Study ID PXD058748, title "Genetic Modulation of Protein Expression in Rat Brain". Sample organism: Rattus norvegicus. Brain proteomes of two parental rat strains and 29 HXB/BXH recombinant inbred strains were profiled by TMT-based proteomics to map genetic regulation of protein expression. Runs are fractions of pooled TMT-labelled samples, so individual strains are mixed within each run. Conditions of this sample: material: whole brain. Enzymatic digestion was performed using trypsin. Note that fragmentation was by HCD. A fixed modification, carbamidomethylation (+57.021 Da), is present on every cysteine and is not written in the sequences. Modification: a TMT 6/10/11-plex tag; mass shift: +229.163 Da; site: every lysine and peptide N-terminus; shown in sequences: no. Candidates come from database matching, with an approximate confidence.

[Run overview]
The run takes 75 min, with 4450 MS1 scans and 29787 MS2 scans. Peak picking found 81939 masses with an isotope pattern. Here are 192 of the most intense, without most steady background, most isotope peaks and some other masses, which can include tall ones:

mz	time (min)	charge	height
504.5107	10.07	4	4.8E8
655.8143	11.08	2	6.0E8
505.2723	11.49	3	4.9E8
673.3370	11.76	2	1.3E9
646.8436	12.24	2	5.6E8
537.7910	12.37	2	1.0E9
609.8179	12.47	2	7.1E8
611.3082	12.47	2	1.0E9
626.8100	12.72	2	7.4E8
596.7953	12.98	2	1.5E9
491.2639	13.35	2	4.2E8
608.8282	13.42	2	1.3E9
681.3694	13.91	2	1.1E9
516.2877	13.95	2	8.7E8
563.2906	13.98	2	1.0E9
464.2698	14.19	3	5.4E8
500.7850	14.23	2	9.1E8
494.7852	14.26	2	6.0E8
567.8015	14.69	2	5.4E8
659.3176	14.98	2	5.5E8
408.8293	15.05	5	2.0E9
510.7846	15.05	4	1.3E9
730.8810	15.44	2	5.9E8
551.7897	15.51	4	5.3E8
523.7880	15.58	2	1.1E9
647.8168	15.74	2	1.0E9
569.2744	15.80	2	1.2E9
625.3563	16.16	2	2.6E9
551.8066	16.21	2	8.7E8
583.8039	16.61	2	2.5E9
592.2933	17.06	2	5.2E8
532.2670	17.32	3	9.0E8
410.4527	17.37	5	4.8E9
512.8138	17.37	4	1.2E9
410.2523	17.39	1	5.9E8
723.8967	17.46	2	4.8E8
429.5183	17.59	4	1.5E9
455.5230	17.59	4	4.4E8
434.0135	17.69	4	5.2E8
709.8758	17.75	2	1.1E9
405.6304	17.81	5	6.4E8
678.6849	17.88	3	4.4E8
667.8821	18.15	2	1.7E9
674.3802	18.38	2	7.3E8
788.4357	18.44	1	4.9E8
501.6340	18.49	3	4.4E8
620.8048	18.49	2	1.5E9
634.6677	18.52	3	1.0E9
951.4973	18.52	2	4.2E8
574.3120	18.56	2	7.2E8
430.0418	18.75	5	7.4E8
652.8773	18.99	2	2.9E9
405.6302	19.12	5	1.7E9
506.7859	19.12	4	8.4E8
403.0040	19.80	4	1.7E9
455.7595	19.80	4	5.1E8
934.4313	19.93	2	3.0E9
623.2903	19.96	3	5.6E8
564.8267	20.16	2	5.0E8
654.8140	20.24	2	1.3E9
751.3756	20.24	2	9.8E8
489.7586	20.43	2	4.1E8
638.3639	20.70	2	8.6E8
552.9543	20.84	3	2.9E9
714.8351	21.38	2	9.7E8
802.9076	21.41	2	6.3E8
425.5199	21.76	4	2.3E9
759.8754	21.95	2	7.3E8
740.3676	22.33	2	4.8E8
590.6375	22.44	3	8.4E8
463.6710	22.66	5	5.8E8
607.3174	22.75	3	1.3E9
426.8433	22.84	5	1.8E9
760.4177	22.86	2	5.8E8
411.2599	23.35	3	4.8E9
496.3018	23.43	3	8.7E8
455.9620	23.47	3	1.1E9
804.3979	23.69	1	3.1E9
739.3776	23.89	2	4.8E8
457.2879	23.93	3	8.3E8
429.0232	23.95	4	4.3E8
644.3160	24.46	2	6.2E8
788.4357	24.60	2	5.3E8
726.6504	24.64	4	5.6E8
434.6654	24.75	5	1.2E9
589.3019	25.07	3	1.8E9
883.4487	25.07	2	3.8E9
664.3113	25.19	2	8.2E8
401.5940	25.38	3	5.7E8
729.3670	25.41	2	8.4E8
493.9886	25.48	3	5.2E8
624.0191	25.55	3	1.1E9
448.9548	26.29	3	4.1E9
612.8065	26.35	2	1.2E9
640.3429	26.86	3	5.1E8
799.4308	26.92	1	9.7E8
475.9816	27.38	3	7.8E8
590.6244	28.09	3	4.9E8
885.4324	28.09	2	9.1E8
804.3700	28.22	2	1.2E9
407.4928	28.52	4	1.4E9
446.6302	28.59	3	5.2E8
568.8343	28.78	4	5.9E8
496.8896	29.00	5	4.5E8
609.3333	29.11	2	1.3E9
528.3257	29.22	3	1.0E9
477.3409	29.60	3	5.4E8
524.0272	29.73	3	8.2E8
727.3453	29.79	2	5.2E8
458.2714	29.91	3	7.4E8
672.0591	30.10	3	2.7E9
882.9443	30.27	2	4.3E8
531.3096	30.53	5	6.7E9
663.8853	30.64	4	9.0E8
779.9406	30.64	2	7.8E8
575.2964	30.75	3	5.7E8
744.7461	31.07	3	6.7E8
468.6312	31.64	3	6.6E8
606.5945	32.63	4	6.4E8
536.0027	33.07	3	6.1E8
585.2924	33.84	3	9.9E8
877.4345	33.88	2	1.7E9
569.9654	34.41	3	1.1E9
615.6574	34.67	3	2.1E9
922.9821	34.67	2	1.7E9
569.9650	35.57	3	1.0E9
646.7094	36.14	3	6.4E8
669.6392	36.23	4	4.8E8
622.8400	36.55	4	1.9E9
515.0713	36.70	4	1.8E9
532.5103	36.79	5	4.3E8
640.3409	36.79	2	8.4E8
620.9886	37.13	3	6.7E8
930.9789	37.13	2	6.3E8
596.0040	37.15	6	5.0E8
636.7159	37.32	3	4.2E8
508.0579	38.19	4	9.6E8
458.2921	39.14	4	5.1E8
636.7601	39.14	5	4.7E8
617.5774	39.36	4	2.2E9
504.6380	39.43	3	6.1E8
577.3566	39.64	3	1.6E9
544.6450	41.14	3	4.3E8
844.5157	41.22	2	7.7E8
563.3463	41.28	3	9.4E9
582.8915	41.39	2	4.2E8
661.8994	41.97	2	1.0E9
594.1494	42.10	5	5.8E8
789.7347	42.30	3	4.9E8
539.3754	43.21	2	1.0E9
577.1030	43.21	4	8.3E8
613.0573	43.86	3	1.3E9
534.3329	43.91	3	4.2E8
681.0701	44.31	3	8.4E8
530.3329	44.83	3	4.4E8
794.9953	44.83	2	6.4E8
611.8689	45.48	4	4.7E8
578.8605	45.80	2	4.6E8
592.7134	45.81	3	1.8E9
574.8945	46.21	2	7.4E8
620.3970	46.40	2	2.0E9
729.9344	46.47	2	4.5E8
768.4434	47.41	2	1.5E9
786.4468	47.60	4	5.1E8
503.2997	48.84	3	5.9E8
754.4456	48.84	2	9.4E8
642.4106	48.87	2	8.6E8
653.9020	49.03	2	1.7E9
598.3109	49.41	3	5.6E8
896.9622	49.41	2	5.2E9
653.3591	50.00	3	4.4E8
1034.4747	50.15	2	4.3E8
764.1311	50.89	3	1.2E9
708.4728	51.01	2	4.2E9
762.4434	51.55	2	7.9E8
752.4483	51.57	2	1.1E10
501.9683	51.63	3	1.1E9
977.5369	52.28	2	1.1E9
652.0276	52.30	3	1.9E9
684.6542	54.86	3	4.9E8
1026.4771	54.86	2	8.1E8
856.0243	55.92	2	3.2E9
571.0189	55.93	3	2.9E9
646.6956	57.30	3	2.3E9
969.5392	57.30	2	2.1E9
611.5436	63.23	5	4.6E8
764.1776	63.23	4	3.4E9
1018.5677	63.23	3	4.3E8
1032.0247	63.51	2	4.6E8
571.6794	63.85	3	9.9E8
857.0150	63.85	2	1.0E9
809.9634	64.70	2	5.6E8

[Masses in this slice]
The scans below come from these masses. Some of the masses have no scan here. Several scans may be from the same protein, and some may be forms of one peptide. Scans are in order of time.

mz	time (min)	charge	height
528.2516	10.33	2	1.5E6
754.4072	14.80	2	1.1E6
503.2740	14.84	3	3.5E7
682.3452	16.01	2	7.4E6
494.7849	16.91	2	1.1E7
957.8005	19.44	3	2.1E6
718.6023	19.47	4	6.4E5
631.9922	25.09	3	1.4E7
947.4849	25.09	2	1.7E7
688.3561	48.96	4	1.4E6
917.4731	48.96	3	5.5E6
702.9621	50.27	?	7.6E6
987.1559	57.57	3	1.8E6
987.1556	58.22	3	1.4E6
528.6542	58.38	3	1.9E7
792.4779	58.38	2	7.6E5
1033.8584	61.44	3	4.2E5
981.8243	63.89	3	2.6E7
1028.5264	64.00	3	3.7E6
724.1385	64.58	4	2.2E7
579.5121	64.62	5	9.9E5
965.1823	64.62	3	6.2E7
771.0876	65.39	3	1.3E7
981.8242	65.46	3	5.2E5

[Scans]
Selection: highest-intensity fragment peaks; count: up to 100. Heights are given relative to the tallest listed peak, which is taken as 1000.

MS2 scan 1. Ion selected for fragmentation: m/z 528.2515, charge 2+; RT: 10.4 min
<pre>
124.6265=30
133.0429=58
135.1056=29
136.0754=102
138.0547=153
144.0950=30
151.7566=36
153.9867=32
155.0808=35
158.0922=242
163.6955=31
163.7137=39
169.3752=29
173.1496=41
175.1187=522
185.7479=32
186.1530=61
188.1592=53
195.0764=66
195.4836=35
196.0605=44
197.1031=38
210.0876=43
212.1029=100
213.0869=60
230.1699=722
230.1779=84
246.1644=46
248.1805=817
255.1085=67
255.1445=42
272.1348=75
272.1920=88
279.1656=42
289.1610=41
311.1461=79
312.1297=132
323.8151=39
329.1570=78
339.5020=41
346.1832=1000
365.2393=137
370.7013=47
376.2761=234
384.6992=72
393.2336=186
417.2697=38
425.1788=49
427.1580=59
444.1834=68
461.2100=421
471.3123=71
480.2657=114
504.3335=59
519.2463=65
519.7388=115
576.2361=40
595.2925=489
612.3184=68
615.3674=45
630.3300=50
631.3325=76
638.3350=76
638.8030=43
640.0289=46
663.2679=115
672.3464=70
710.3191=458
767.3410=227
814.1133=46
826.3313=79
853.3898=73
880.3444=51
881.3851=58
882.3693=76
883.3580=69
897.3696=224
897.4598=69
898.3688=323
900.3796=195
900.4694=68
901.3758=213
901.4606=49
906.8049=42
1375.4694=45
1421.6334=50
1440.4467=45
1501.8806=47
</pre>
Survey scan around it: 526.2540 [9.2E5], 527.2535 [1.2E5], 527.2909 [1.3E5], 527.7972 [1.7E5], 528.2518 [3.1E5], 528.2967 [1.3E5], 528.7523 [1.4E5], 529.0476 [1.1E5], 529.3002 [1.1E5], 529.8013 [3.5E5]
First choice: YSDDGNR
Estimated probability: 0.99
Fragment ions:
- y1, 175.1187
- y2, 289.1610
- y3, 346.1832
- y4, 461.2100
- y5, 576.2361
- y6, 663.2679
- b1, 393.2336
- b2, 480.2657
- b3, 595.2925
- b4, 710.3191
- b5, 767.3410
- b6, 881.3851
- y1-NH3, 158.0922
- y2-NH3, 272.1348
- y3-NH3, 329.1570
- y4-NH3, 444.1834
- a1, 365.2393
- a6, 853.3898
- precursor-H2O(2+), 519.2463
- precursor-NH3(2+), 519.7388
- imm. Y, 136.0754
- tag ion, 230.1699

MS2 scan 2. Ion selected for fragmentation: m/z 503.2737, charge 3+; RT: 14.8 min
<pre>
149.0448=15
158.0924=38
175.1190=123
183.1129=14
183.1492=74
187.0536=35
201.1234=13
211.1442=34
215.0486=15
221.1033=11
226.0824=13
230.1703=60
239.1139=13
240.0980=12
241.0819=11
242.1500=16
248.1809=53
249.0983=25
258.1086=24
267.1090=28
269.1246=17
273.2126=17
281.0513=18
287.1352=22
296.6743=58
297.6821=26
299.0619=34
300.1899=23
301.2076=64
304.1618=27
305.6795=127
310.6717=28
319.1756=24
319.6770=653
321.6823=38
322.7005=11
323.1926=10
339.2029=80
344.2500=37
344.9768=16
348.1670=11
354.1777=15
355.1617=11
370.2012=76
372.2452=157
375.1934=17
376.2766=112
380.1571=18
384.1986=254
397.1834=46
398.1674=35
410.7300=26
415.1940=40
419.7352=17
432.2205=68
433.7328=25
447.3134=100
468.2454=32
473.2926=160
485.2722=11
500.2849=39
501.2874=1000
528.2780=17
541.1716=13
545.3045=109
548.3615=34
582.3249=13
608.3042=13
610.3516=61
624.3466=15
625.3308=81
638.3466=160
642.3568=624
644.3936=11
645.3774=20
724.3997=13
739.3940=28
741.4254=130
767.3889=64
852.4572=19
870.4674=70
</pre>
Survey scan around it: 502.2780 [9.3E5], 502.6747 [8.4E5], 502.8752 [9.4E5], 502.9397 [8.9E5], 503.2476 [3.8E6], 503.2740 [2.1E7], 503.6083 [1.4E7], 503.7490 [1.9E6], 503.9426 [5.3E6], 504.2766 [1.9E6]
First choice: AAEHEVPLQER
Estimated probability: 0.99
Fragment ions:
- y1, 175.1190
- y2, 304.1618
- y3, 432.2205
- y4, 545.3045
- y5, 642.3568
- y5(2+), 321.6823
- y6, 741.4254
- y7, 870.4674
- b1, 301.2076
- b2, 372.2452
- b3, 501.2874
- b4, 638.3466
- b4(2+), 319.6770
- b5, 767.3889
- b5(2+), 384.1986
- b6(2+), 433.7328
- y1-NH3, 158.0924
- y2-NH3, 287.1352
- y3-NH3, 415.1940
- y4-NH3, 528.2780
- y5-H2O, 624.3466
- y5-NH3, 625.3308
- y6-NH3, 724.3997
- y7-H2O, 852.4572
- b4-H2O(2+), 310.6717
- b5-H2O(2+), 375.1934
- a1, 273.2126
- a2, 344.2500
- a3, 473.2926
- a4, 610.3516
- a5, 739.3940
- internal-PL-CO, 183.1492
- internal-PL, 211.1442
- internal-EH-CO, 239.1139
- internal-QE-H2O, 240.0980
- internal-LQ, 242.1500
- internal-EH-H2O, 249.0983
- internal-QE, 258.1086
- internal-EH, 267.1090
- internal-PLQ, 339.2029
- internal-PLQE, 468.2454
- tag ion, 230.1703

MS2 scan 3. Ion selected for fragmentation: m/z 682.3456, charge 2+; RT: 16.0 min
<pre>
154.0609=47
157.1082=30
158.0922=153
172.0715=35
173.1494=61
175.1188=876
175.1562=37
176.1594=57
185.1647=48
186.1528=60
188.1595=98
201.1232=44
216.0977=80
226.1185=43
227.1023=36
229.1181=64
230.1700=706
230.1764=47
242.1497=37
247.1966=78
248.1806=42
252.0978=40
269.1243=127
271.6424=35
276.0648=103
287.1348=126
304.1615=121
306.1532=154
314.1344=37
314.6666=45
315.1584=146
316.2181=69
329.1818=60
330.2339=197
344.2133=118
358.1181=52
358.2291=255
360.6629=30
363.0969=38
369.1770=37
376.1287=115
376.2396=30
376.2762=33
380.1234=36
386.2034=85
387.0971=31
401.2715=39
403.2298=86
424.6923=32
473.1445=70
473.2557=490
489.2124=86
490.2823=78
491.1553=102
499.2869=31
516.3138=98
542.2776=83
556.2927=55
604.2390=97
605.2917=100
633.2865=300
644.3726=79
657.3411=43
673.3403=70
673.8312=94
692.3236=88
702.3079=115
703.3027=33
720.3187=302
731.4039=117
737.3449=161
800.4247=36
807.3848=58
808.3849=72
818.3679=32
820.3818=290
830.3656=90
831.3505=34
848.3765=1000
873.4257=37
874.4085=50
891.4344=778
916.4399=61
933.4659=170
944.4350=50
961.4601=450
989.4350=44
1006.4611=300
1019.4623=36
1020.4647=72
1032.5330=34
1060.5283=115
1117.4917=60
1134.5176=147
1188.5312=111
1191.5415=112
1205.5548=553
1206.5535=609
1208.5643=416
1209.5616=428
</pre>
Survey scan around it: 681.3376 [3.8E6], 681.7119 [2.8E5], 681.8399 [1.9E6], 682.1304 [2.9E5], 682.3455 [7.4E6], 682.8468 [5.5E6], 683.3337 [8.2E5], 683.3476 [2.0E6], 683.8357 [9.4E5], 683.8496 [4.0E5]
First choice: QDCSQLVER
Estimated probability: 0.99
Fragment ions:
- y1, 175.1188
- y2, 304.1615
- y3, 403.2298
- y4, 516.3138
- y5, 644.3726
- y6, 731.4039
- y7, 891.4344
- y8, 1006.4611
- b1, 358.2291
- b2, 473.2557
- b3, 633.2865
- b4, 720.3187
- b5, 848.3765
- b6, 961.4601
- b7, 1060.5283
- y1-H2O, 157.1082
- y1-NH3, 158.0922
- y2-NH3, 287.1348
- y3-NH3, 386.2034
- y4-NH3, 499.2869
- y7-H2O, 873.4257
- y7-NH3, 874.4085
- y8-NH3, 989.4350
- b4-H2O, 702.3079
- b5-H2O, 830.3656
- b5-NH3, 831.3505
- b6-NH3, 944.4350
- a1, 330.2339
- a3, 605.2917
- a4, 692.3236
- a5, 820.3818
- a6, 933.4659
- a7, 1032.5330
- precursor-H2O(2+), 673.3403
- precursor-NH3(2+), 673.8312
- internal-VE-CO, 201.1232
- internal-SQ, 216.0977
- internal-VE, 229.1181
- internal-QL, 242.1497
- internal-DC, 276.0648
- internal-SQL, 329.1818
- internal-CSQ-H2O, 358.1181
- internal-DCS, 363.0969
- internal-CSQ, 376.1287
- internal-CSQL, 489.2124
- internal-DCSQ, 491.1553
- tag ion, 230.1700

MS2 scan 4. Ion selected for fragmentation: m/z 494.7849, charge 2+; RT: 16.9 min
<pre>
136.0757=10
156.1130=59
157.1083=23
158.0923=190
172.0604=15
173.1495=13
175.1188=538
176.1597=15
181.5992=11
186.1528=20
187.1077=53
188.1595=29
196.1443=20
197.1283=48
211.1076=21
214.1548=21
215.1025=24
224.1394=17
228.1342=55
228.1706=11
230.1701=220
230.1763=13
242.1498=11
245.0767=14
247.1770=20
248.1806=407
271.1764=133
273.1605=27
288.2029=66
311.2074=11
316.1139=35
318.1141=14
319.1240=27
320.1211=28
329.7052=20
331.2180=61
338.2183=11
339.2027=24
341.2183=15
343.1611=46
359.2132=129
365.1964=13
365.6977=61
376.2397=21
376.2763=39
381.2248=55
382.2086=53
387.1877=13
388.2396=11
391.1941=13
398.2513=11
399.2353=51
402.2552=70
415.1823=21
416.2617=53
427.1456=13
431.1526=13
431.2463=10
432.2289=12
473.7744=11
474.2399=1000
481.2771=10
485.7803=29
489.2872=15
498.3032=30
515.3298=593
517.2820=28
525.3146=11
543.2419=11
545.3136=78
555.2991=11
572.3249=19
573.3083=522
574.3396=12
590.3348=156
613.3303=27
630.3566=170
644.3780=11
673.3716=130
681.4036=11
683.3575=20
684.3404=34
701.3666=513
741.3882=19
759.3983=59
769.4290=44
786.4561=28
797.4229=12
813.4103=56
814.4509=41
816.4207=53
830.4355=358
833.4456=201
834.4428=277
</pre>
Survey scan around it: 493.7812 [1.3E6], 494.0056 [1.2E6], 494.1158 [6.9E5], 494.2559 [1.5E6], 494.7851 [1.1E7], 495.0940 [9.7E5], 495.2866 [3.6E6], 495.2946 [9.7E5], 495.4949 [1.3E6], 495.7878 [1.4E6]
First choice: none found

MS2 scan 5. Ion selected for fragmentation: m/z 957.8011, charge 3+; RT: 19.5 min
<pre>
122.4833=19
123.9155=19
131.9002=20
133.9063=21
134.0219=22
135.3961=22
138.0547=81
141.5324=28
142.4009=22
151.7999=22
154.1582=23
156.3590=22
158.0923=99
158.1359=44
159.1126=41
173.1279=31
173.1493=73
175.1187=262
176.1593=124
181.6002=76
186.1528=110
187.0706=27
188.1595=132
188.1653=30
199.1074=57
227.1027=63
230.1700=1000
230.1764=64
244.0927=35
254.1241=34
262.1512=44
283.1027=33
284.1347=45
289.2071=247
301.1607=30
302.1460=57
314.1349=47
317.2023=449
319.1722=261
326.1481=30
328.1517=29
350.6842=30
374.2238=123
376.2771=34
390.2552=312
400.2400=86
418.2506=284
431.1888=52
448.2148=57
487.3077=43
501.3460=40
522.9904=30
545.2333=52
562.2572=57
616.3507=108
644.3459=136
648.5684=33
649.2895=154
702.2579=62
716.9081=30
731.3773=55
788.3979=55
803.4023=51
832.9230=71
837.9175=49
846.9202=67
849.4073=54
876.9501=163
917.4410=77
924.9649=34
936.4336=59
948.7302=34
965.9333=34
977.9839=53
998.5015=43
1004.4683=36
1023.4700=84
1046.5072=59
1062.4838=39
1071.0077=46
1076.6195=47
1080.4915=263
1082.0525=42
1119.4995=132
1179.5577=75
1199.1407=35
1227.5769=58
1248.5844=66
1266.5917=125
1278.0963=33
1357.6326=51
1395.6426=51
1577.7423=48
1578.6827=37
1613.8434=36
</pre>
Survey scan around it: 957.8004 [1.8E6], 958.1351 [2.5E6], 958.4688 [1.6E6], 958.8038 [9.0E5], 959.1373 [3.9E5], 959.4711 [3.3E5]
First choice: STPESGESDKESVGSSSISNEGSR
Estimated probability: 0.99
Fragment ions:
- y1, 175.1187
- y2, 262.1512
- y3, 319.1722
- y4, 448.2148
- y5, 562.2572
- y6, 649.2895
- y8, 849.4073
- y9, 936.4336
- y10, 1023.4700
- y11, 1080.4915
- y12, 1179.5577
- y13, 1266.5917
- y14, 1395.6426
- y15(2+), 876.9501
- y17(2+), 977.9839
- y19(2+), 1071.0077
- y22(2+), 1227.5769
- y23(2+), 1278.0963
- b1, 317.2023
- b2, 418.2506
- b4, 644.3459
- b5, 731.3773
- b6, 788.3979
- b7, 917.4410
- b8, 1004.4683
- b9, 1119.4995
- b11(2+), 803.4023
- b12(2+), 846.9202
- b14(2+), 924.9649
- y1-NH3, 158.0923
- y3-H2O, 301.1607
- y3-NH3, 302.1460
- y4-NH3, 431.1888
- y5-NH3, 545.2333
- y11-H2O, 1062.4838
- y13-H2O, 1248.5844
- b2-H2O, 400.2400
- b12-H2O(2+), 837.9175
- b17-H2O(2+), 1046.5072
- a1, 289.2071
- a2, 390.2552
- a3, 487.3077
- a4, 616.3507
- internal-GE, 187.0706
- internal-TP, 199.1074
- internal-PE, 227.1027
- internal-NE, 244.0927
- internal-PES, 314.1349
- internal-TPE, 328.1517
- tag ion, 230.1700

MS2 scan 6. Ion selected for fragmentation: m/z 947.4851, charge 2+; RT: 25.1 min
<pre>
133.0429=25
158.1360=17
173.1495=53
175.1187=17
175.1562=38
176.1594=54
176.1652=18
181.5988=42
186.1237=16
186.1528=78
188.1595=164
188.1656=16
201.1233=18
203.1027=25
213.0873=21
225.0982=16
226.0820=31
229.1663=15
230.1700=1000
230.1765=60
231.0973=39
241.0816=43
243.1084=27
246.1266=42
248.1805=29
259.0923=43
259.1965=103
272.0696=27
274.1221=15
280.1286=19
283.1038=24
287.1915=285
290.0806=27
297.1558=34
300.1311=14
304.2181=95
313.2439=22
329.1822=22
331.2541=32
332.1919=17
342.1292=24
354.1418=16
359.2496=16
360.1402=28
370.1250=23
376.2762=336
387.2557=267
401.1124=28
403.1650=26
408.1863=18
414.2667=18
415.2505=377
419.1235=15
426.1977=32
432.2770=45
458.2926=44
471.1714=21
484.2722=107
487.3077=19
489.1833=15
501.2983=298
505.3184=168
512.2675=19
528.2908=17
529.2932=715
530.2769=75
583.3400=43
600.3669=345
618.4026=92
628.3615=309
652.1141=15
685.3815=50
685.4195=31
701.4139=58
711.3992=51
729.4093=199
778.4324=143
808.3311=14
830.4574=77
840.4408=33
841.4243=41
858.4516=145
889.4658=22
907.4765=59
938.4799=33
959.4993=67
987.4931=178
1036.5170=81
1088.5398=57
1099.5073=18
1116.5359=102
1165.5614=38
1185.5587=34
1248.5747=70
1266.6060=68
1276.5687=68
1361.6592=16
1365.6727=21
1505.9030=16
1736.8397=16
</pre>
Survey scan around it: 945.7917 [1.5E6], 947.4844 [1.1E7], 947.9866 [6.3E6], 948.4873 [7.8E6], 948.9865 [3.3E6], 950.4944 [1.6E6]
First choice: GQNVTEEECLEK
Estimated probability: 0.99
Fragment ions:
- y1, 376.2762
- y2, 505.3184
- y3, 618.4026
- y4, 778.4324
- y5, 907.4765
- y6, 1036.5170
- y7, 1165.5614
- y8, 1266.6060
- y9, 1365.6727
- b1, 287.1915
- b2, 415.2505
- b3, 529.2932
- b4, 628.3615
- b5, 729.4093
- b6, 858.4516
- b7, 987.4931
- b8, 1116.5359
- b9, 1276.5687
- y1-NH3, 359.2496
- y2-H2O, 487.3077
- y5-H2O, 889.4658
- b3-NH3, 512.2675
- b5-H2O, 711.3992
- b6-H2O, 840.4408
- b6-NH3, 841.4243
- b8-NH3, 1099.5073
- a1, 259.1965
- a2, 387.2557
- a3, 501.2983
- a4, 600.3669
- a5, 701.4139
- a6, 830.4574
- a7, 959.4993
- a8, 1088.5398
- a9, 1248.5747
- precursor-H2O(2+), 938.4799
- internal-VT, 201.1233
- internal-TE-CO, 203.1027
- internal-TE-H2O, 213.0873
- internal-TE, 231.0973
- internal-EE-H2O, 241.0816
- internal-QN, 243.1084
- internal-CL-CO, 246.1266
- internal-EE, 259.0923
- internal-EC-H2O, 272.0696
- internal-CL, 274.1221
- internal-EC, 290.0806
- internal-TEE-H2O, 342.1292
- internal-TEE, 360.1402
- internal-EEC-H2O, 401.1124
- internal-ECL, 403.1650
- internal-EEC, 419.1235
- internal-TEEE, 489.1833
- imm. C(cam), 133.0429
- tag ion, 230.1700

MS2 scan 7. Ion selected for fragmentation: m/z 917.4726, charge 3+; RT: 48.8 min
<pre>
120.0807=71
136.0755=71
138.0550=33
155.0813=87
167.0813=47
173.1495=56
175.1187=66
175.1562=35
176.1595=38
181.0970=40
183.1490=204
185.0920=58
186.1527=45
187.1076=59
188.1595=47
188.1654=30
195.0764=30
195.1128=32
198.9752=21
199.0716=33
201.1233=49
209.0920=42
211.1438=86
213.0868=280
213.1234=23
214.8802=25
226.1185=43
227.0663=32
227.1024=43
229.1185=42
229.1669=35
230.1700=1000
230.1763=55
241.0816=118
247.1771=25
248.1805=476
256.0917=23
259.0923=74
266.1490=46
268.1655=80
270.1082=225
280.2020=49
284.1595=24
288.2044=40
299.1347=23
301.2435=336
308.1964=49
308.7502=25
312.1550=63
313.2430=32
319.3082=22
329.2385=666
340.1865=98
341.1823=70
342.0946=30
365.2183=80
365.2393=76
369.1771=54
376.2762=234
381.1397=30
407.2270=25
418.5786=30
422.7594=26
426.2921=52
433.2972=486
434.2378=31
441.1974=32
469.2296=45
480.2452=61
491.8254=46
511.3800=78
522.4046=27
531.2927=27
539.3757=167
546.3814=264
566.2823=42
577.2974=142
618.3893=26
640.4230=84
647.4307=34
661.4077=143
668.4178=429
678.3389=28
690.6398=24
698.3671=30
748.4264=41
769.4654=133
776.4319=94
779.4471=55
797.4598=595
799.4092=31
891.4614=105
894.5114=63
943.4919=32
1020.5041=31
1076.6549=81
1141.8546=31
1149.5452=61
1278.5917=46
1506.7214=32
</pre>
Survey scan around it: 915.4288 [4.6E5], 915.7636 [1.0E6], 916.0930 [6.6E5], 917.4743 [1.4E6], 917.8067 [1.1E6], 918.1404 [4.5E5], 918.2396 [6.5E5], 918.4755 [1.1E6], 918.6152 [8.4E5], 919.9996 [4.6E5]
First choice: VPLEEPPLGPDVEEEDDDLGK
Estimated probability: 0.99
Fragment ions:
- y1, 376.2762
- y2, 433.2972
- y3, 546.3814
- y4, 661.4077
- y5, 776.4319
- y6, 891.4614
- y7, 1020.5041
- y8, 1149.5452
- y9, 1278.5917
- b1, 329.2385
- b2, 426.2921
- b3, 539.3757
- b4, 668.4178
- b5, 797.4598
- b6, 894.5114
- b5-H2O, 779.4471
- a1, 301.2435
- a3, 511.3800
- a4, 640.4230
- a5, 769.4654
- internal-GP, 155.0813
- internal-PL-CO, 183.1490
- internal-PD-CO, 185.0920
- internal-PP, 195.1128
- internal-VE-CO, 201.1233
- internal-EP-H2O, 209.0920
- internal-PL, 211.1438
- internal-PD, 213.0868
- internal-EP, 227.1024
- internal-VE, 229.1185
- internal-EE-H2O, 241.0816
- internal-EE, 259.0923
- internal-PLG, 268.1655
- internal-GPD, 270.1082
- internal-PPL, 308.1964
- internal-PDV, 312.1550
- internal-PLE, 340.1865
- internal-PPLG, 365.2183
- internal-GPDV, 369.1771
- internal-PDVE, 441.1974
- internal-PLEE, 469.2296
- internal-PLGPD, 480.2452
- internal-PLEEP, 566.2823
- internal-PPLGPD, 577.2974
- tag ion, 230.1700

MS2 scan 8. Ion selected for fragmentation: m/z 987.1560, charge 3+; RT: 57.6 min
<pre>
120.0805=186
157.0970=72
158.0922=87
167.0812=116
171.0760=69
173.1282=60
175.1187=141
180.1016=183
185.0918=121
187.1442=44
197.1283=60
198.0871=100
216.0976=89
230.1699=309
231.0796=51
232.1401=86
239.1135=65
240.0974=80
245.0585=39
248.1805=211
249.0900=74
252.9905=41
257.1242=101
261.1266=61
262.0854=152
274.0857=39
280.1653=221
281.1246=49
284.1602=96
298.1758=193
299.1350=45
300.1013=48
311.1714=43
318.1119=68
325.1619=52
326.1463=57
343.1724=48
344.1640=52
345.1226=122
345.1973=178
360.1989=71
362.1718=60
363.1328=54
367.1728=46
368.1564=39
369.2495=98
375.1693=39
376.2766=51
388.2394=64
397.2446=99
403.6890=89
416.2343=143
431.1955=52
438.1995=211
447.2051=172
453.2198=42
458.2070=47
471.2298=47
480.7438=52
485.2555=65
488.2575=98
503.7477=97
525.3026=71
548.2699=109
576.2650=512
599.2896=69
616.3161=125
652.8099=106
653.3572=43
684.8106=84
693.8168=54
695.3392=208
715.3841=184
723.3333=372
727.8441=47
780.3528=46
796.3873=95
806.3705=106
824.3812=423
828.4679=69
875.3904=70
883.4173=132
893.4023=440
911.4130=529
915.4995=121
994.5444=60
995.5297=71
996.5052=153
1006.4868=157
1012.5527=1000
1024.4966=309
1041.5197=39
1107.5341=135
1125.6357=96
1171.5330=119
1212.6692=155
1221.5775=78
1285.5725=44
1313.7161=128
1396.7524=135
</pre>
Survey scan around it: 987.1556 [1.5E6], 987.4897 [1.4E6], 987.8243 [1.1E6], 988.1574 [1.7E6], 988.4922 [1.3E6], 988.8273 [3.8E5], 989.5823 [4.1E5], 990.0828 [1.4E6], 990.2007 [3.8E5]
First choice: DACFTSLM[Oxidation]NTLM[Oxidation]TSLPSLVQQQGR
Estimated probability: 0.99
Fragment ions:
- y1, 175.1187
- y2, 232.1401
- y3, 360.1989
- y4, 488.2575
- y5, 616.3161
- y6, 715.3841
- y7, 828.4679
- y8, 915.4995
- y9, 1012.5527
- y10, 1125.6357
- y11, 1212.6692
- y12, 1313.7161
- b1, 345.1973
- b2, 416.2343
- b3, 576.2650
- b4, 723.3333
- b5, 824.3812
- b6, 911.4130
- b7, 1024.4966
- b8, 1171.5330
- b9, 1285.5725
- y1-NH3, 158.0922
- y3-NH3, 343.1724
- y4-NH3, 471.2298
- y5-NH3, 599.2896
- y9-H2O, 994.5444
- y9-NH3, 995.5297
- y13-CH4SO, 1396.7524
- b5-H2O, 806.3705
- b6-H2O, 893.4023
- b7-H2O, 1006.4868
- b8-CH4SO, 1107.5341
- b9-CH4SO, 1221.5775
- a2, 388.2394
- a3, 548.2699
- a4, 695.3392
- a5, 796.3873
- a6, 883.4173
- a7, 996.5052
- internal-PS-CO, 157.0970
- internal-PS-H2O, 167.0812
- internal-PS, 185.0918
- internal-NT-H2O, 198.0871
- internal-NT, 216.0976
- internal-M[Oxidation]T-H2O, 231.0796
- internal-M[Oxidation]T, 249.0900
- internal-QQ, 257.1242
- internal-LM[Oxidation], 261.1266
- internal-M[Oxidation]N, 262.0854
- internal-SLP-H2O, 280.1653
- internal-SLP, 298.1758
- internal-TLM[Oxidation]-H2O, 344.1640
- internal-M[Oxidation]NT-H2O, 345.1226
- internal-TLM[Oxidation], 362.1718
- internal-M[Oxidation]NT, 363.1328
- internal-LM[Oxidation]N, 375.1693
- internal-PSLV, 397.2446
- internal-PSLVQ, 525.3026
- internal-PSLVQQ, 653.3572
- imm. F, 120.0805
- tag ion, 230.1699

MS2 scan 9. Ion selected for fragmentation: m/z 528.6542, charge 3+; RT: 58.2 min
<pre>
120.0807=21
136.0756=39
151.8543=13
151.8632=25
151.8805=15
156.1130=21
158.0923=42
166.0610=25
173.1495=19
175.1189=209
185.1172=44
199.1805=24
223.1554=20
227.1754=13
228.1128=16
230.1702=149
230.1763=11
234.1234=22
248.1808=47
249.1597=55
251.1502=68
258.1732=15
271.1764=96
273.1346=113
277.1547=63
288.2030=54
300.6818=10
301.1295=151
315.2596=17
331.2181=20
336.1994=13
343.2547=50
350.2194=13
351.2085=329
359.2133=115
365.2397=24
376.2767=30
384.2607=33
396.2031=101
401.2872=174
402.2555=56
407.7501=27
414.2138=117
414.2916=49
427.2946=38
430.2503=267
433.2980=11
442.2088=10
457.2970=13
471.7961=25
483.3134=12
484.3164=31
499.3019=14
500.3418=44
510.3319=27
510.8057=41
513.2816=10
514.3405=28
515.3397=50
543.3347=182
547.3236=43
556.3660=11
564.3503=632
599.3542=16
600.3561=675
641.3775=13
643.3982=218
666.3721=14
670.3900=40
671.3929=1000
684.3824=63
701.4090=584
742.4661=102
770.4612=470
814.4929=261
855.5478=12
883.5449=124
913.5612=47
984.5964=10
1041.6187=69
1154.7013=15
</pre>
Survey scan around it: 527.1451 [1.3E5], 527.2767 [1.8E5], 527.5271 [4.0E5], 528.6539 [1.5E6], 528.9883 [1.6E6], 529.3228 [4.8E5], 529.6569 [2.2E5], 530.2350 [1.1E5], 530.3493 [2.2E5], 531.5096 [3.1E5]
First choice: EAIGAVIHYLLR
Estimated probability: 0.99
Fragment ions:
- y1, 175.1189
- y2, 288.2030
- y3, 401.2872
- y4, 564.3503
- y5, 701.4090
- y5(2+), 351.2085
- y6, 814.4929
- y6(2+), 407.7501
- y7, 913.5612
- y8, 984.5964
- y9, 1041.6187
- y10, 1154.7013
- b1, 359.2133
- b2, 430.2503
- b3, 543.3347
- b4, 600.3561
- b5, 671.3929
- b6, 770.4612
- b7, 883.5449
- b8(2+), 510.8057
- y1-NH3, 158.0923
- y2-NH3, 271.1764
- y3-NH3, 384.2607
- y4-NH3, 547.3236
- y5-NH3, 684.3824
- a1, 331.2181
- a2, 402.2555
- a3, 515.3397
- a5, 643.3982
- a6, 742.4661
- a7, 855.5478
- internal-LL-CO, 199.1805
- internal-IH-CO, 223.1554
- internal-LL, 227.1754
- internal-YL-CO, 249.1597
- internal-IH, 251.1502
- internal-HY-CO, 273.1346
- internal-YL, 277.1547
- internal-HY, 301.1295
- internal-VIH, 350.2194
- internal-IHY, 414.2138
- internal-VIHY, 513.2816
- imm. Y, 136.0756
- tag ion, 230.1702

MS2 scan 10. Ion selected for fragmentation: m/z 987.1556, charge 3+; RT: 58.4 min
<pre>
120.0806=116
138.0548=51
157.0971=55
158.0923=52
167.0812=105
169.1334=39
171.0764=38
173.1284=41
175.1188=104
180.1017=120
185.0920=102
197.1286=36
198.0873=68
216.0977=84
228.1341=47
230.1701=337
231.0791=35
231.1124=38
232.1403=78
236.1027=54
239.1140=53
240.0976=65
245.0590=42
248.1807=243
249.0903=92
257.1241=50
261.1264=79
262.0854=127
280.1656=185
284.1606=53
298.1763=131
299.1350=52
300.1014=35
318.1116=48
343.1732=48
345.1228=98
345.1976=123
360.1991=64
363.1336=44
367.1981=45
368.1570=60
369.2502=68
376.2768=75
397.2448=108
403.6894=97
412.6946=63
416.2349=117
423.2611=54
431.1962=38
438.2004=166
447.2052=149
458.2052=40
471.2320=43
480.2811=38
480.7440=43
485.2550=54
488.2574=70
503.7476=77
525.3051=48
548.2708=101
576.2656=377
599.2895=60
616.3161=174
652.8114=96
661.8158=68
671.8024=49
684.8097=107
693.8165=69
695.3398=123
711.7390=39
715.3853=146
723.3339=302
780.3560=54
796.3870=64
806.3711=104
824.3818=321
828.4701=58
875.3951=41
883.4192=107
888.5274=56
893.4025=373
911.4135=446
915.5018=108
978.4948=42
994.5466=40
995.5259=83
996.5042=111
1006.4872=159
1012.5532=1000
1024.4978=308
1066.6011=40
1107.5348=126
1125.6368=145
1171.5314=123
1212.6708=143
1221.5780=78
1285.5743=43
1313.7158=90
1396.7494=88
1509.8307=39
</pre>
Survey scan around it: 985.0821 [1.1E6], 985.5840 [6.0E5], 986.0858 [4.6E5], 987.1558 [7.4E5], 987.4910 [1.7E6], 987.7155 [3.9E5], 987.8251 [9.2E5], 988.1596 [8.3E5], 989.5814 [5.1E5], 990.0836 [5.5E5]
Same precursor as scan 8. Shared peaks include that scan's y5, y6, y7, y8, y9, y10, y11 and y12.
First choice: DACFTSLM[Oxidation]NTLM[Oxidation]TSLPSLVQQQGR
Estimated probability: 0.99
Fragment ions:
- y1, 175.1188
- y2, 232.1403
- y3, 360.1991
- y4, 488.2574
- y5, 616.3161
- y6, 715.3853
- y7, 828.4701
- y8, 915.5018
- y9, 1012.5532
- y10, 1125.6368
- y11, 1212.6708
- y12, 1313.7158
- b1, 345.1976
- b2, 416.2349
- b3, 576.2656
- b4, 723.3339
- b5, 824.3818
- b6, 911.4135
- b7, 1024.4978
- b8, 1171.5314
- b9, 1285.5743
- y1-NH3, 158.0923
- y3-NH3, 343.1732
- y4-NH3, 471.2320
- y5-NH3, 599.2895
- y9-H2O, 994.5466
- y9-NH3, 995.5259
- y13-CH4SO, 1396.7494
- y14-CH4SO, 1509.8307
- b5-H2O, 806.3711
- b6-H2O, 893.4025
- b7-H2O, 1006.4872
- b8-CH4SO, 1107.5348
- b9-CH4SO, 1221.5780
- a3, 548.2708
- a4, 695.3398
- a5, 796.3870
- a6, 883.4192
- a7, 996.5042
- internal-PS-CO, 157.0971
- internal-PS-H2O, 167.0812
- internal-PS, 185.0920
- internal-NT-H2O, 198.0873
- internal-NT, 216.0977
- internal-VQ, 228.1341
- internal-M[Oxidation]T-H2O, 231.0791
- internal-M[Oxidation]T, 249.0903
- internal-QQ, 257.1241
- internal-LM[Oxidation], 261.1264
- internal-M[Oxidation]N, 262.0854
- internal-SLP-H2O, 280.1656
- internal-SLP, 298.1763
- internal-M[Oxidation]NT-H2O, 345.1228
- internal-M[Oxidation]NT, 363.1336
- internal-PSLV, 397.2448
- internal-PSLVQ, 525.3051
- imm. F, 120.0806
- tag ion, 230.1701

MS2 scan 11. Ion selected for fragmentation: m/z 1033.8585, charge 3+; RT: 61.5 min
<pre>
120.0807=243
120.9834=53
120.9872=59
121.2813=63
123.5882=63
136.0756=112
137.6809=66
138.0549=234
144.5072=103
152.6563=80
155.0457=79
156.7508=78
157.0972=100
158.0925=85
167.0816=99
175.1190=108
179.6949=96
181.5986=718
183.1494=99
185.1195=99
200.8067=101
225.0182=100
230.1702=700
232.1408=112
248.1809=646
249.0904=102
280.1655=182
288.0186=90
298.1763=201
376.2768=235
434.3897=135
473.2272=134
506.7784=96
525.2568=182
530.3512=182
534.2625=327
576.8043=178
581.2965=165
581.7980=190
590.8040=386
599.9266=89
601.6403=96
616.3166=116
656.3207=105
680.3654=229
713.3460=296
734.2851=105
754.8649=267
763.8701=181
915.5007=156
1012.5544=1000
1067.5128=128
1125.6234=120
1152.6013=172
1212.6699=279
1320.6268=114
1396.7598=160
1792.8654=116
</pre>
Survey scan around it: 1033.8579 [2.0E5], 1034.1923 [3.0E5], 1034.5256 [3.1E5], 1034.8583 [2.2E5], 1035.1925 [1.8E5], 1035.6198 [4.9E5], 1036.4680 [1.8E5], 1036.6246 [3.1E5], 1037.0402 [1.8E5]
Compared with scan 8, this peptide measures about 140.11 Da heavier. Recurring here: scan 8's y1, y2, y5, y8, y9 and y11.
First choice: RDACFTSLMNTLM[Oxidation]TSLPSLVQQQGR
Estimated probability: 0.99
Fragment ions:
- y1, 175.1190
- y2, 232.1408
- y5, 616.3166
- y8, 915.5007
- y9, 1012.5544
- y9(2+), 506.7784
- y11, 1212.6699
- b7, 1067.5128
- b7(2+), 534.2625
- b8(2+), 590.8040
- b9(2+), 656.3207
- b10(2+), 713.3460
- b11(2+), 763.8701
- y1-NH3, 158.0925
- y13-CH4SO, 1396.7598
- b7-H2O(2+), 525.2568
- b8-H2O(2+), 581.7980
- b11-H2O(2+), 754.8649
- internal-M[Oxidation]T, 249.0904
- internal-SLP-H2O, 280.1655
- internal-SLP, 298.1763
- imm. F, 120.0807
- tag ion, 230.1702

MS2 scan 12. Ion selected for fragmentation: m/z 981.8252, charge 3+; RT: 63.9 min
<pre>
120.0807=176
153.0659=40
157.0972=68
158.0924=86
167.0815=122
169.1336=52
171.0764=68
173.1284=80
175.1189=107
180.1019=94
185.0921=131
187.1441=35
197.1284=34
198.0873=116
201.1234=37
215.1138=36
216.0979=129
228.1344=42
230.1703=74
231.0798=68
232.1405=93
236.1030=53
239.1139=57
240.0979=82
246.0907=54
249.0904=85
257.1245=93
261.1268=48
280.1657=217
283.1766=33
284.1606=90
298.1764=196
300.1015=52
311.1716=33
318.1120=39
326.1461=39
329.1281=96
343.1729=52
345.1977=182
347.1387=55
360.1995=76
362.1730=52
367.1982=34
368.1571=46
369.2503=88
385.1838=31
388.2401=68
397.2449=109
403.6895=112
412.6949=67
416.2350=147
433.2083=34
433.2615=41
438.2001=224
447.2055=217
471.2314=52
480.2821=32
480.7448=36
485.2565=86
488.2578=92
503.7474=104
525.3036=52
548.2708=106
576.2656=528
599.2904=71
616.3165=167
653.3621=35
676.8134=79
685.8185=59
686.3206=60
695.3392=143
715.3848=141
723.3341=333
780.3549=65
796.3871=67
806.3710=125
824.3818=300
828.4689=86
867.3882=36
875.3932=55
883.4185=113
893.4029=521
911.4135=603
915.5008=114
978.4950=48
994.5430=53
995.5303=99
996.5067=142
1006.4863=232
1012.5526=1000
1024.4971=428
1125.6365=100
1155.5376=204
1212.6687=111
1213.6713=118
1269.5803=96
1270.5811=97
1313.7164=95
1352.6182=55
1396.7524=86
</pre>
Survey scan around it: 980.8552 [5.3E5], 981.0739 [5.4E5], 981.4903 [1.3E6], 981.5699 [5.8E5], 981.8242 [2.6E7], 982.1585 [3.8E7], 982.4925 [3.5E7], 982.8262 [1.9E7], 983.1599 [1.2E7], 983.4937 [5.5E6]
Against scan 10, this peptide measures about 15.99 Da lighter. Shared peaks include that scan's y5, y6, y7, y8, y9, y10, y11 and y12. Shifted by that mass: scan 10's b8 to 1155.5376, b9 to 1269.5803.
First choice: DACFTSLMNTLM[Oxidation]TSLPSLVQQQGR
Estimated probability: 0.99
Fragment ions:
- y1, 175.1189
- y2, 232.1405
- y3, 360.1995
- y4, 488.2578
- y5, 616.3165
- y6, 715.3848
- y7, 828.4689
- y8, 915.5008
- y9, 1012.5526
- y10, 1125.6365
- y11, 1212.6687
- y12, 1313.7164
- b1, 345.1977
- b2, 416.2350
- b3, 576.2656
- b4, 723.3341
- b5, 824.3818
- b6, 911.4135
- b7, 1024.4971
- b8, 1155.5376
- b9, 1269.5803
- y1-NH3, 158.0924
- y2-NH3, 215.1138
- y3-NH3, 343.1729
- y4-NH3, 471.2314
- y5-NH3, 599.2904
- y9-H2O, 994.5430
- y9-NH3, 995.5303
- y13-CH4SO, 1396.7524
- b5-H2O, 806.3710
- b6-H2O, 893.4029
- b7-H2O, 1006.4863
- b10-H2O, 1352.6182
- a2, 388.2401
- a3, 548.2708
- a4, 695.3392
- a5, 796.3871
- a6, 883.4185
- a7, 996.5067
- internal-PS-CO, 157.0972
- internal-PS-H2O, 167.0815
- internal-SL-CO, 173.1284
- internal-PS, 185.0921
- internal-NT-H2O, 198.0873
- internal-SL, 201.1234
- internal-NT, 216.0979
- internal-VQ, 228.1344
- internal-M[Oxidation]T-H2O, 231.0798
- internal-MN, 246.0907
- internal-M[Oxidation]T, 249.0904
- internal-QQ, 257.1245
- internal-LM[Oxidation], 261.1268
- internal-SLP-H2O, 280.1657
- internal-SLP, 298.1764
- internal-MNT-H2O, 329.1281
- internal-MNT, 347.1387
- internal-TLM[Oxidation], 362.1730
- internal-QQQ, 385.1838
- internal-PSLV, 397.2449
- internal-TSLM, 433.2083
- internal-PSLVQ, 525.3036
- internal-PSLVQQ, 653.3621
- imm. F, 120.0807
- tag ion, 230.1703
- y11 M+1, 1213.6713
- b9 M+1, 1270.5811

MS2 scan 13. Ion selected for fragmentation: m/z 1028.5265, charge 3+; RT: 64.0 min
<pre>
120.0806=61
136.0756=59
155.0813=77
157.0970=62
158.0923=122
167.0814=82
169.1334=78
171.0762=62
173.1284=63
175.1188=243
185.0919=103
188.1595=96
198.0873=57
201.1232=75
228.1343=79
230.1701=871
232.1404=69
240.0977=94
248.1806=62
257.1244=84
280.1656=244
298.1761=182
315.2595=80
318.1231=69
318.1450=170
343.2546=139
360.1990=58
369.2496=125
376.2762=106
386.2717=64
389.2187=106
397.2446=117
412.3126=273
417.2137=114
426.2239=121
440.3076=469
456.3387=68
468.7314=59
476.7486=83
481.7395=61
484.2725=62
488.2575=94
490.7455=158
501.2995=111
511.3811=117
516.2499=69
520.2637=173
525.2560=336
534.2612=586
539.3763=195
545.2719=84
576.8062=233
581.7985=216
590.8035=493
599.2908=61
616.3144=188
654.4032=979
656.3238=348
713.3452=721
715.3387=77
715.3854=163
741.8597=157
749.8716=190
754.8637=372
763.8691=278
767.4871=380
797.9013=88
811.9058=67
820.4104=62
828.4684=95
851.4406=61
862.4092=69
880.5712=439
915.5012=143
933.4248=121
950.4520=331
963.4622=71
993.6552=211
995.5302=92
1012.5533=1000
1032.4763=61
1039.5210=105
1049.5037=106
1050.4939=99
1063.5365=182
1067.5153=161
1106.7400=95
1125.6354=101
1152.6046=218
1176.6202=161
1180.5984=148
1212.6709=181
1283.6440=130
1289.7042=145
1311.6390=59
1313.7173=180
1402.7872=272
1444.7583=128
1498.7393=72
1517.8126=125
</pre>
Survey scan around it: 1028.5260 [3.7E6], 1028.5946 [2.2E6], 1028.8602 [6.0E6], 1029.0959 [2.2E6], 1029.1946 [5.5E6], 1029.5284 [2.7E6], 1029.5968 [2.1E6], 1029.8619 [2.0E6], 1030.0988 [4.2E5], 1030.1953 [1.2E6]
Compared with scan 11, this peptide measures about 16.00 Da lighter. Recurring here: scan 11's b10(2+), b11(2+), y1, y2, y5, y8, y9 and y11.
First choice: RDACFTSLMNTLMTSLPSLVQQQGR
Estimated probability: 0.99
Fragment ions:
- y1, 175.1188
- y2, 232.1404
- y3, 360.1990
- y4, 488.2575
- y5, 616.3144
- y6, 715.3854
- y7, 828.4684
- y8, 915.5012
- y9, 1012.5533
- y10, 1125.6354
- y11, 1212.6709
- y12, 1313.7173
- y13, 1444.7583
- b1, 386.2717
- b2, 501.2995
- b6(2+), 490.7455
- b7, 1067.5153
- b7(2+), 534.2612
- b8, 1180.5984
- b8(2+), 590.8035
- b9, 1311.6390
- b9(2+), 656.3238
- b10(2+), 713.3452
- b11(2+), 763.8691
- b12(2+), 820.4104
- y1-NH3, 158.0923
- y5-NH3, 599.2908
- y9-NH3, 995.5302
- b2-NH3, 484.2725
- b4-NH3, 715.3387
- b5-NH3, 862.4092
- b6-NH3, 963.4622
- b6-H2O(2+), 481.7395
- b7-H2O, 1049.5037
- b7-NH3, 1050.4939
- b7-H2O(2+), 525.2560
- b8-H2O(2+), 581.7985
- b11-H2O(2+), 754.8637
- a7, 1039.5210
- a8, 1152.6046
- a9, 1283.6440
- internal-PS-CO, 157.0970
- internal-PS-H2O, 167.0814
- internal-SL-CO, 173.1284
- internal-PS, 185.0919
- internal-SL, 201.1232
- internal-VQ, 228.1343
- internal-QQ, 257.1244
- internal-SLP-H2O, 280.1656
- internal-SLP, 298.1761
- internal-PSLV, 397.2446
- imm. F, 120.0806
- tag ion, 230.1701

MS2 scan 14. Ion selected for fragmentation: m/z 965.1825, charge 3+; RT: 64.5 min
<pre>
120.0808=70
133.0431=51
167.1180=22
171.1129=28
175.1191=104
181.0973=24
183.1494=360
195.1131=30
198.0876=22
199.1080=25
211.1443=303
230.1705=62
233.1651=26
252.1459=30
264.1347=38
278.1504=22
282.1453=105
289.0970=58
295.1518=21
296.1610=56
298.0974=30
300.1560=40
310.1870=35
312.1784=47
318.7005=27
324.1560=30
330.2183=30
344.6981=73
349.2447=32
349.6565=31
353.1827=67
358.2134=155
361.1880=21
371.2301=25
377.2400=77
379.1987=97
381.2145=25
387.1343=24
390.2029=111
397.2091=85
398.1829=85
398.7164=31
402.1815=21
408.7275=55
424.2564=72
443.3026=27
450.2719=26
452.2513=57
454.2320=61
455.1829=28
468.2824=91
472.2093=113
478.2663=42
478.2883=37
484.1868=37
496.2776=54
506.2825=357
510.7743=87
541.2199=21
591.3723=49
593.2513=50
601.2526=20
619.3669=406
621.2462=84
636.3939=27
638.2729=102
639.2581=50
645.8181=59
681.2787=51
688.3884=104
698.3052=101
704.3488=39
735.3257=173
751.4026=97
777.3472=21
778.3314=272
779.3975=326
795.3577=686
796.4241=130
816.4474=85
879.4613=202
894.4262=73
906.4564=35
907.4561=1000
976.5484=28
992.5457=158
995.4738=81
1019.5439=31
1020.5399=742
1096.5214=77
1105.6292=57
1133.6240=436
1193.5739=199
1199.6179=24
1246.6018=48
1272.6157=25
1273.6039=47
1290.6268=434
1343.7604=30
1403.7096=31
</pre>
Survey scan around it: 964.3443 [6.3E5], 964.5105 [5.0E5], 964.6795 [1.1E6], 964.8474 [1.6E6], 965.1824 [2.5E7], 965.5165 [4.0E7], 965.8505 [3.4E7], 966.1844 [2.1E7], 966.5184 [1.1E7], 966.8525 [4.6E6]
First choice: FELCQLLPLFLPPTTVPPECHR
Estimated probability: 0.99
Fragment ions:
- y1, 175.1191
- y2, 312.1784
- y3, 472.2093
- y4, 601.2526
- y5, 698.3052
- y5(2+), 349.6565
- y6, 795.3577
- y6(2+), 398.1829
- y7, 894.4262
- y8, 995.4738
- y9, 1096.5214
- y10, 1193.5739
- y11, 1290.6268
- y11(2+), 645.8181
- y12, 1403.7096
- b1, 377.2400
- b2, 506.2825
- b3, 619.3669
- b4, 779.3975
- b5, 907.4561
- b6, 1020.5399
- b7, 1133.6240
- b9, 1343.7604
- y2-NH3, 295.1518
- y3-NH3, 455.1829
- y5-NH3, 681.2787
- y6-H2O, 777.3472
- y6-NH3, 778.3314
- y11-H2O, 1272.6157
- y11-NH3, 1273.6039
- a1, 349.2447
- a2, 478.2883
- a3, 591.3723
- a4, 751.4026
- a5, 879.4613
- a6, 992.5457
- a7, 1105.6292
- internal-PP-CO, 167.1180
- internal-PT-CO, 171.1129
- internal-PT-H2O, 181.0973
- internal-LP-CO, 183.1494
- internal-PP, 195.1131
- internal-PT, 199.1080
- internal-LP, 211.1443
- internal-PPT-H2O, 278.1504
- internal-PTT-H2O, 282.1453
- internal-CQ, 289.0970
- internal-PPT, 296.1610
- internal-CH, 298.0974
- internal-PTT, 300.1560
- internal-PPE, 324.1560
- internal-PLF, 358.2134
- internal-PEC, 387.1343
- internal-PPTT, 397.2091
- internal-LCQ, 402.1815
- internal-PPEC, 484.1868
- internal-PPTTV, 496.2776
- internal-PPECH, 621.2462
- imm. F, 120.0808
- imm. C(cam), 133.0431
- tag ion, 230.1705

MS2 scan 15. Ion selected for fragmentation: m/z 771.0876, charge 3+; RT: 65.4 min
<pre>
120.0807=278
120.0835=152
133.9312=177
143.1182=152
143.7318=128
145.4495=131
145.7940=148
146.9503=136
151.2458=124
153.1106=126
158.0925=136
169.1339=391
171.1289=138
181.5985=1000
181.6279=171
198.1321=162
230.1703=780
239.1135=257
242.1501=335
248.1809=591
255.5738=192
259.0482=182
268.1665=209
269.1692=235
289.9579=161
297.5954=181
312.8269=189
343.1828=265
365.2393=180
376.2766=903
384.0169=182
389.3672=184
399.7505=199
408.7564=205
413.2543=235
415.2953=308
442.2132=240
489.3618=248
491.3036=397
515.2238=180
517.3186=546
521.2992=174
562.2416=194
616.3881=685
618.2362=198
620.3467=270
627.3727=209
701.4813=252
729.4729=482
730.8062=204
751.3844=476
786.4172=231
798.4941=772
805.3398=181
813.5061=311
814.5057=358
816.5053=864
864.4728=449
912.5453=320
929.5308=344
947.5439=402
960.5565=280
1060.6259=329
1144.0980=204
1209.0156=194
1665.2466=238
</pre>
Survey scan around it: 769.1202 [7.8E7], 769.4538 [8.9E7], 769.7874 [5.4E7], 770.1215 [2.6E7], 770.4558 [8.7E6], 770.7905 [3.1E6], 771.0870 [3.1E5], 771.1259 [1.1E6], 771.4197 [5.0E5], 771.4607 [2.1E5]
First choice: SSLVLSMLQQMLMEDK
Estimated probability: 0.99
Fragment ions:
- y1, 376.2766
- y2, 491.3036
- y3, 620.3467
- y4, 751.3844
- y5, 864.4728
- b3, 517.3186
- b4, 616.3881
- b5, 729.4729
- b6, 816.5053
- b7, 947.5439
- b8, 1060.6259
- b6-H2O, 798.4941
- b7-H2O, 929.5308
- a5, 701.4813
- tag ion, 230.1703

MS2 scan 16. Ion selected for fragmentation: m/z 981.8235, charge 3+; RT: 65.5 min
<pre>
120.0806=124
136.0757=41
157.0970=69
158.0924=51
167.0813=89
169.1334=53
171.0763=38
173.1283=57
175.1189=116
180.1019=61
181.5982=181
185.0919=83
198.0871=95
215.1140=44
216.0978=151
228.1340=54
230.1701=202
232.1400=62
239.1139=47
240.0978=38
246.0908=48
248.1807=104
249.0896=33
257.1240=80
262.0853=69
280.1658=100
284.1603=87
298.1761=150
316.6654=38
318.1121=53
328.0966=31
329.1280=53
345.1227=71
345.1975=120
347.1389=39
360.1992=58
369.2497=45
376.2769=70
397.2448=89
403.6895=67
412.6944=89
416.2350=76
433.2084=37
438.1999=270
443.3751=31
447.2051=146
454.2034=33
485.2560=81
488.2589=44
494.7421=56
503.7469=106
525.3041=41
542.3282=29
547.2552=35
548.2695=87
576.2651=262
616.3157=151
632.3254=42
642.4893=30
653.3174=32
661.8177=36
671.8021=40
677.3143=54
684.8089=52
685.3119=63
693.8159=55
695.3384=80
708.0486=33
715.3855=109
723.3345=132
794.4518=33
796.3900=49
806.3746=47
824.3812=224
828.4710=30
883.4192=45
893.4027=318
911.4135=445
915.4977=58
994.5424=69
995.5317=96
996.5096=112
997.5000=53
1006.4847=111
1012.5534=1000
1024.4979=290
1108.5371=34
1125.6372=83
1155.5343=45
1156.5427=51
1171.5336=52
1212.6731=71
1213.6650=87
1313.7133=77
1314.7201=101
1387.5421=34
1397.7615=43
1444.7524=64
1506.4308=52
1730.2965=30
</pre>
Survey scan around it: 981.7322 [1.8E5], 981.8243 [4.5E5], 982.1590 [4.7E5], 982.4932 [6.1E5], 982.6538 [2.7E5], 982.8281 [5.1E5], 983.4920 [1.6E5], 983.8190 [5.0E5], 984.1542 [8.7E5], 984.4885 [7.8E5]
The same precursor as scan 12, but 2 min later. A modification may sit on another residue here, which would move the fragments between the two sites. The peaks in common include that scan's y5, y6, y7, y8, y9, y10, y11 and y12.
First choice: DACFTSLM[Oxidation]NTLMTSLPSLVQQQGR
Estimated probability: 0.98
Fragment ions:
- y1, 175.1189
- y2, 232.1400
- y3, 360.1992
- y4, 488.2589
- y5, 616.3157
- y6, 715.3855
- y7, 828.4710
- y8, 915.4977
- y9, 1012.5534
- y10, 1125.6372
- y11, 1212.6731
- y12, 1313.7133
- y13, 1444.7524
- b1, 345.1975
- b2, 416.2350
- b3, 576.2651
- b4, 723.3345
- b5, 824.3812
- b6, 911.4135
- b7, 1024.4979
- b8, 1171.5336
- y1-NH3, 158.0924
- y2-NH3, 215.1140
- y9-H2O, 994.5424
- y9-NH3, 995.5317
- b5-H2O, 806.3746
- b6-H2O, 893.4027
- b7-H2O, 1006.4847
- a3, 548.2695
- a4, 695.3384
- a5, 796.3900
- a6, 883.4192
- internal-PS-CO, 157.0970
- internal-PS-H2O, 167.0813
- internal-PS, 185.0919
- internal-NT-H2O, 198.0871
- internal-NT, 216.0978
- internal-VQ, 228.1340
- internal-QQ, 257.1240
- internal-M[Oxidation]N, 262.0853
- internal-SLP-H2O, 280.1658
- internal-SLP, 298.1761
- internal-PSLV, 397.2448
- internal-LMTS, 433.2084
- internal-PSLVQ, 525.3041
- imm. F, 120.0806
- tag ion, 230.1701
- y12 M+1, 1314.7201

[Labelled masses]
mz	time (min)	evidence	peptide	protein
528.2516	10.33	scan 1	YSDDGNR	Relch
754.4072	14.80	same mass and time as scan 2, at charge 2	AAEHEVPLQER	Relch
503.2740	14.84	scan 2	AAEHEVPLQER	Relch
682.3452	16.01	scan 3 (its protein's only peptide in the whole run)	QDCSQLVER	Hectd1 (rests on one peptide)
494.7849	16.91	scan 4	unassigned	-
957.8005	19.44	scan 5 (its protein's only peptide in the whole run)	STPESGESDKESVGSSSISNEGSR	Otud7b (rests on one peptide)
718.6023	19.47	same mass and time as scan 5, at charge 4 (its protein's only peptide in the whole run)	STPESGESDKESVGSSSISNEGSR	Otud7b (rests on one peptide)
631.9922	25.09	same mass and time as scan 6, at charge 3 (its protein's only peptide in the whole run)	GQNVTEEECLEK	GLTP (rests on one peptide)
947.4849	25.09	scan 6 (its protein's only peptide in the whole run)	GQNVTEEECLEK	GLTP (rests on one peptide)
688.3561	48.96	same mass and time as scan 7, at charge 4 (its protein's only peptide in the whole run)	VPLEEPPLGPDVEEEDDDLGK	Slc4a3 (rests on one peptide)
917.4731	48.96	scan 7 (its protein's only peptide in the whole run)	VPLEEPPLGPDVEEEDDDLGK	Slc4a3 (rests on one peptide)
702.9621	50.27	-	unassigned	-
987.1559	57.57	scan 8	DACFTSLM[Oxidation]NTLM[Oxidation]TSLPSLVQQQGR	Ncdn
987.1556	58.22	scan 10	DACFTSLM[Oxidation]NTLM[Oxidation]TSLPSLVQQQGR	Ncdn
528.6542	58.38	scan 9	EAIGAVIHYLLR	Ncdn
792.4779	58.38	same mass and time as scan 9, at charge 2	EAIGAVIHYLLR	Ncdn
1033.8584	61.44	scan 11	RDACFTSLMNTLM[Oxidation]TSLPSLVQQQGR	Ncdn
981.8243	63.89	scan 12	DACFTSLMNTLM[Oxidation]TSLPSLVQQQGR	Ncdn
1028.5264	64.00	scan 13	RDACFTSLMNTLMTSLPSLVQQQGR	Ncdn
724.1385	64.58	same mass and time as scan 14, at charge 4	FELCQLLPLFLPPTTVPPECHR	Ncdn
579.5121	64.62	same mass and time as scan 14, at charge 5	FELCQLLPLFLPPTTVPPECHR	Ncdn
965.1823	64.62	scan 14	FELCQLLPLFLPPTTVPPECHR	Ncdn
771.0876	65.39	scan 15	SSLVLSMLQQMLMEDK	Relch
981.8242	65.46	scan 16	DACFTSLM[Oxidation]NTLMTSLPSLVQQQGR	Ncdn

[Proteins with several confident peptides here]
- Scans 1, 2 and 15: 3 peptides of RAB11-binding protein RELCH (Relch, A0A8I5ZRA1). These scans cover residues 192-198, 228-238 and 647-662 of its 1226 residues.
- Scans 8, 9, 10, 11, 12, 13, 14 and 16: 4 peptides of Neurochondrin (Ncdn, O35095). These scans cover residues 238-259, 370-381 and 538-562 of its 729 residues.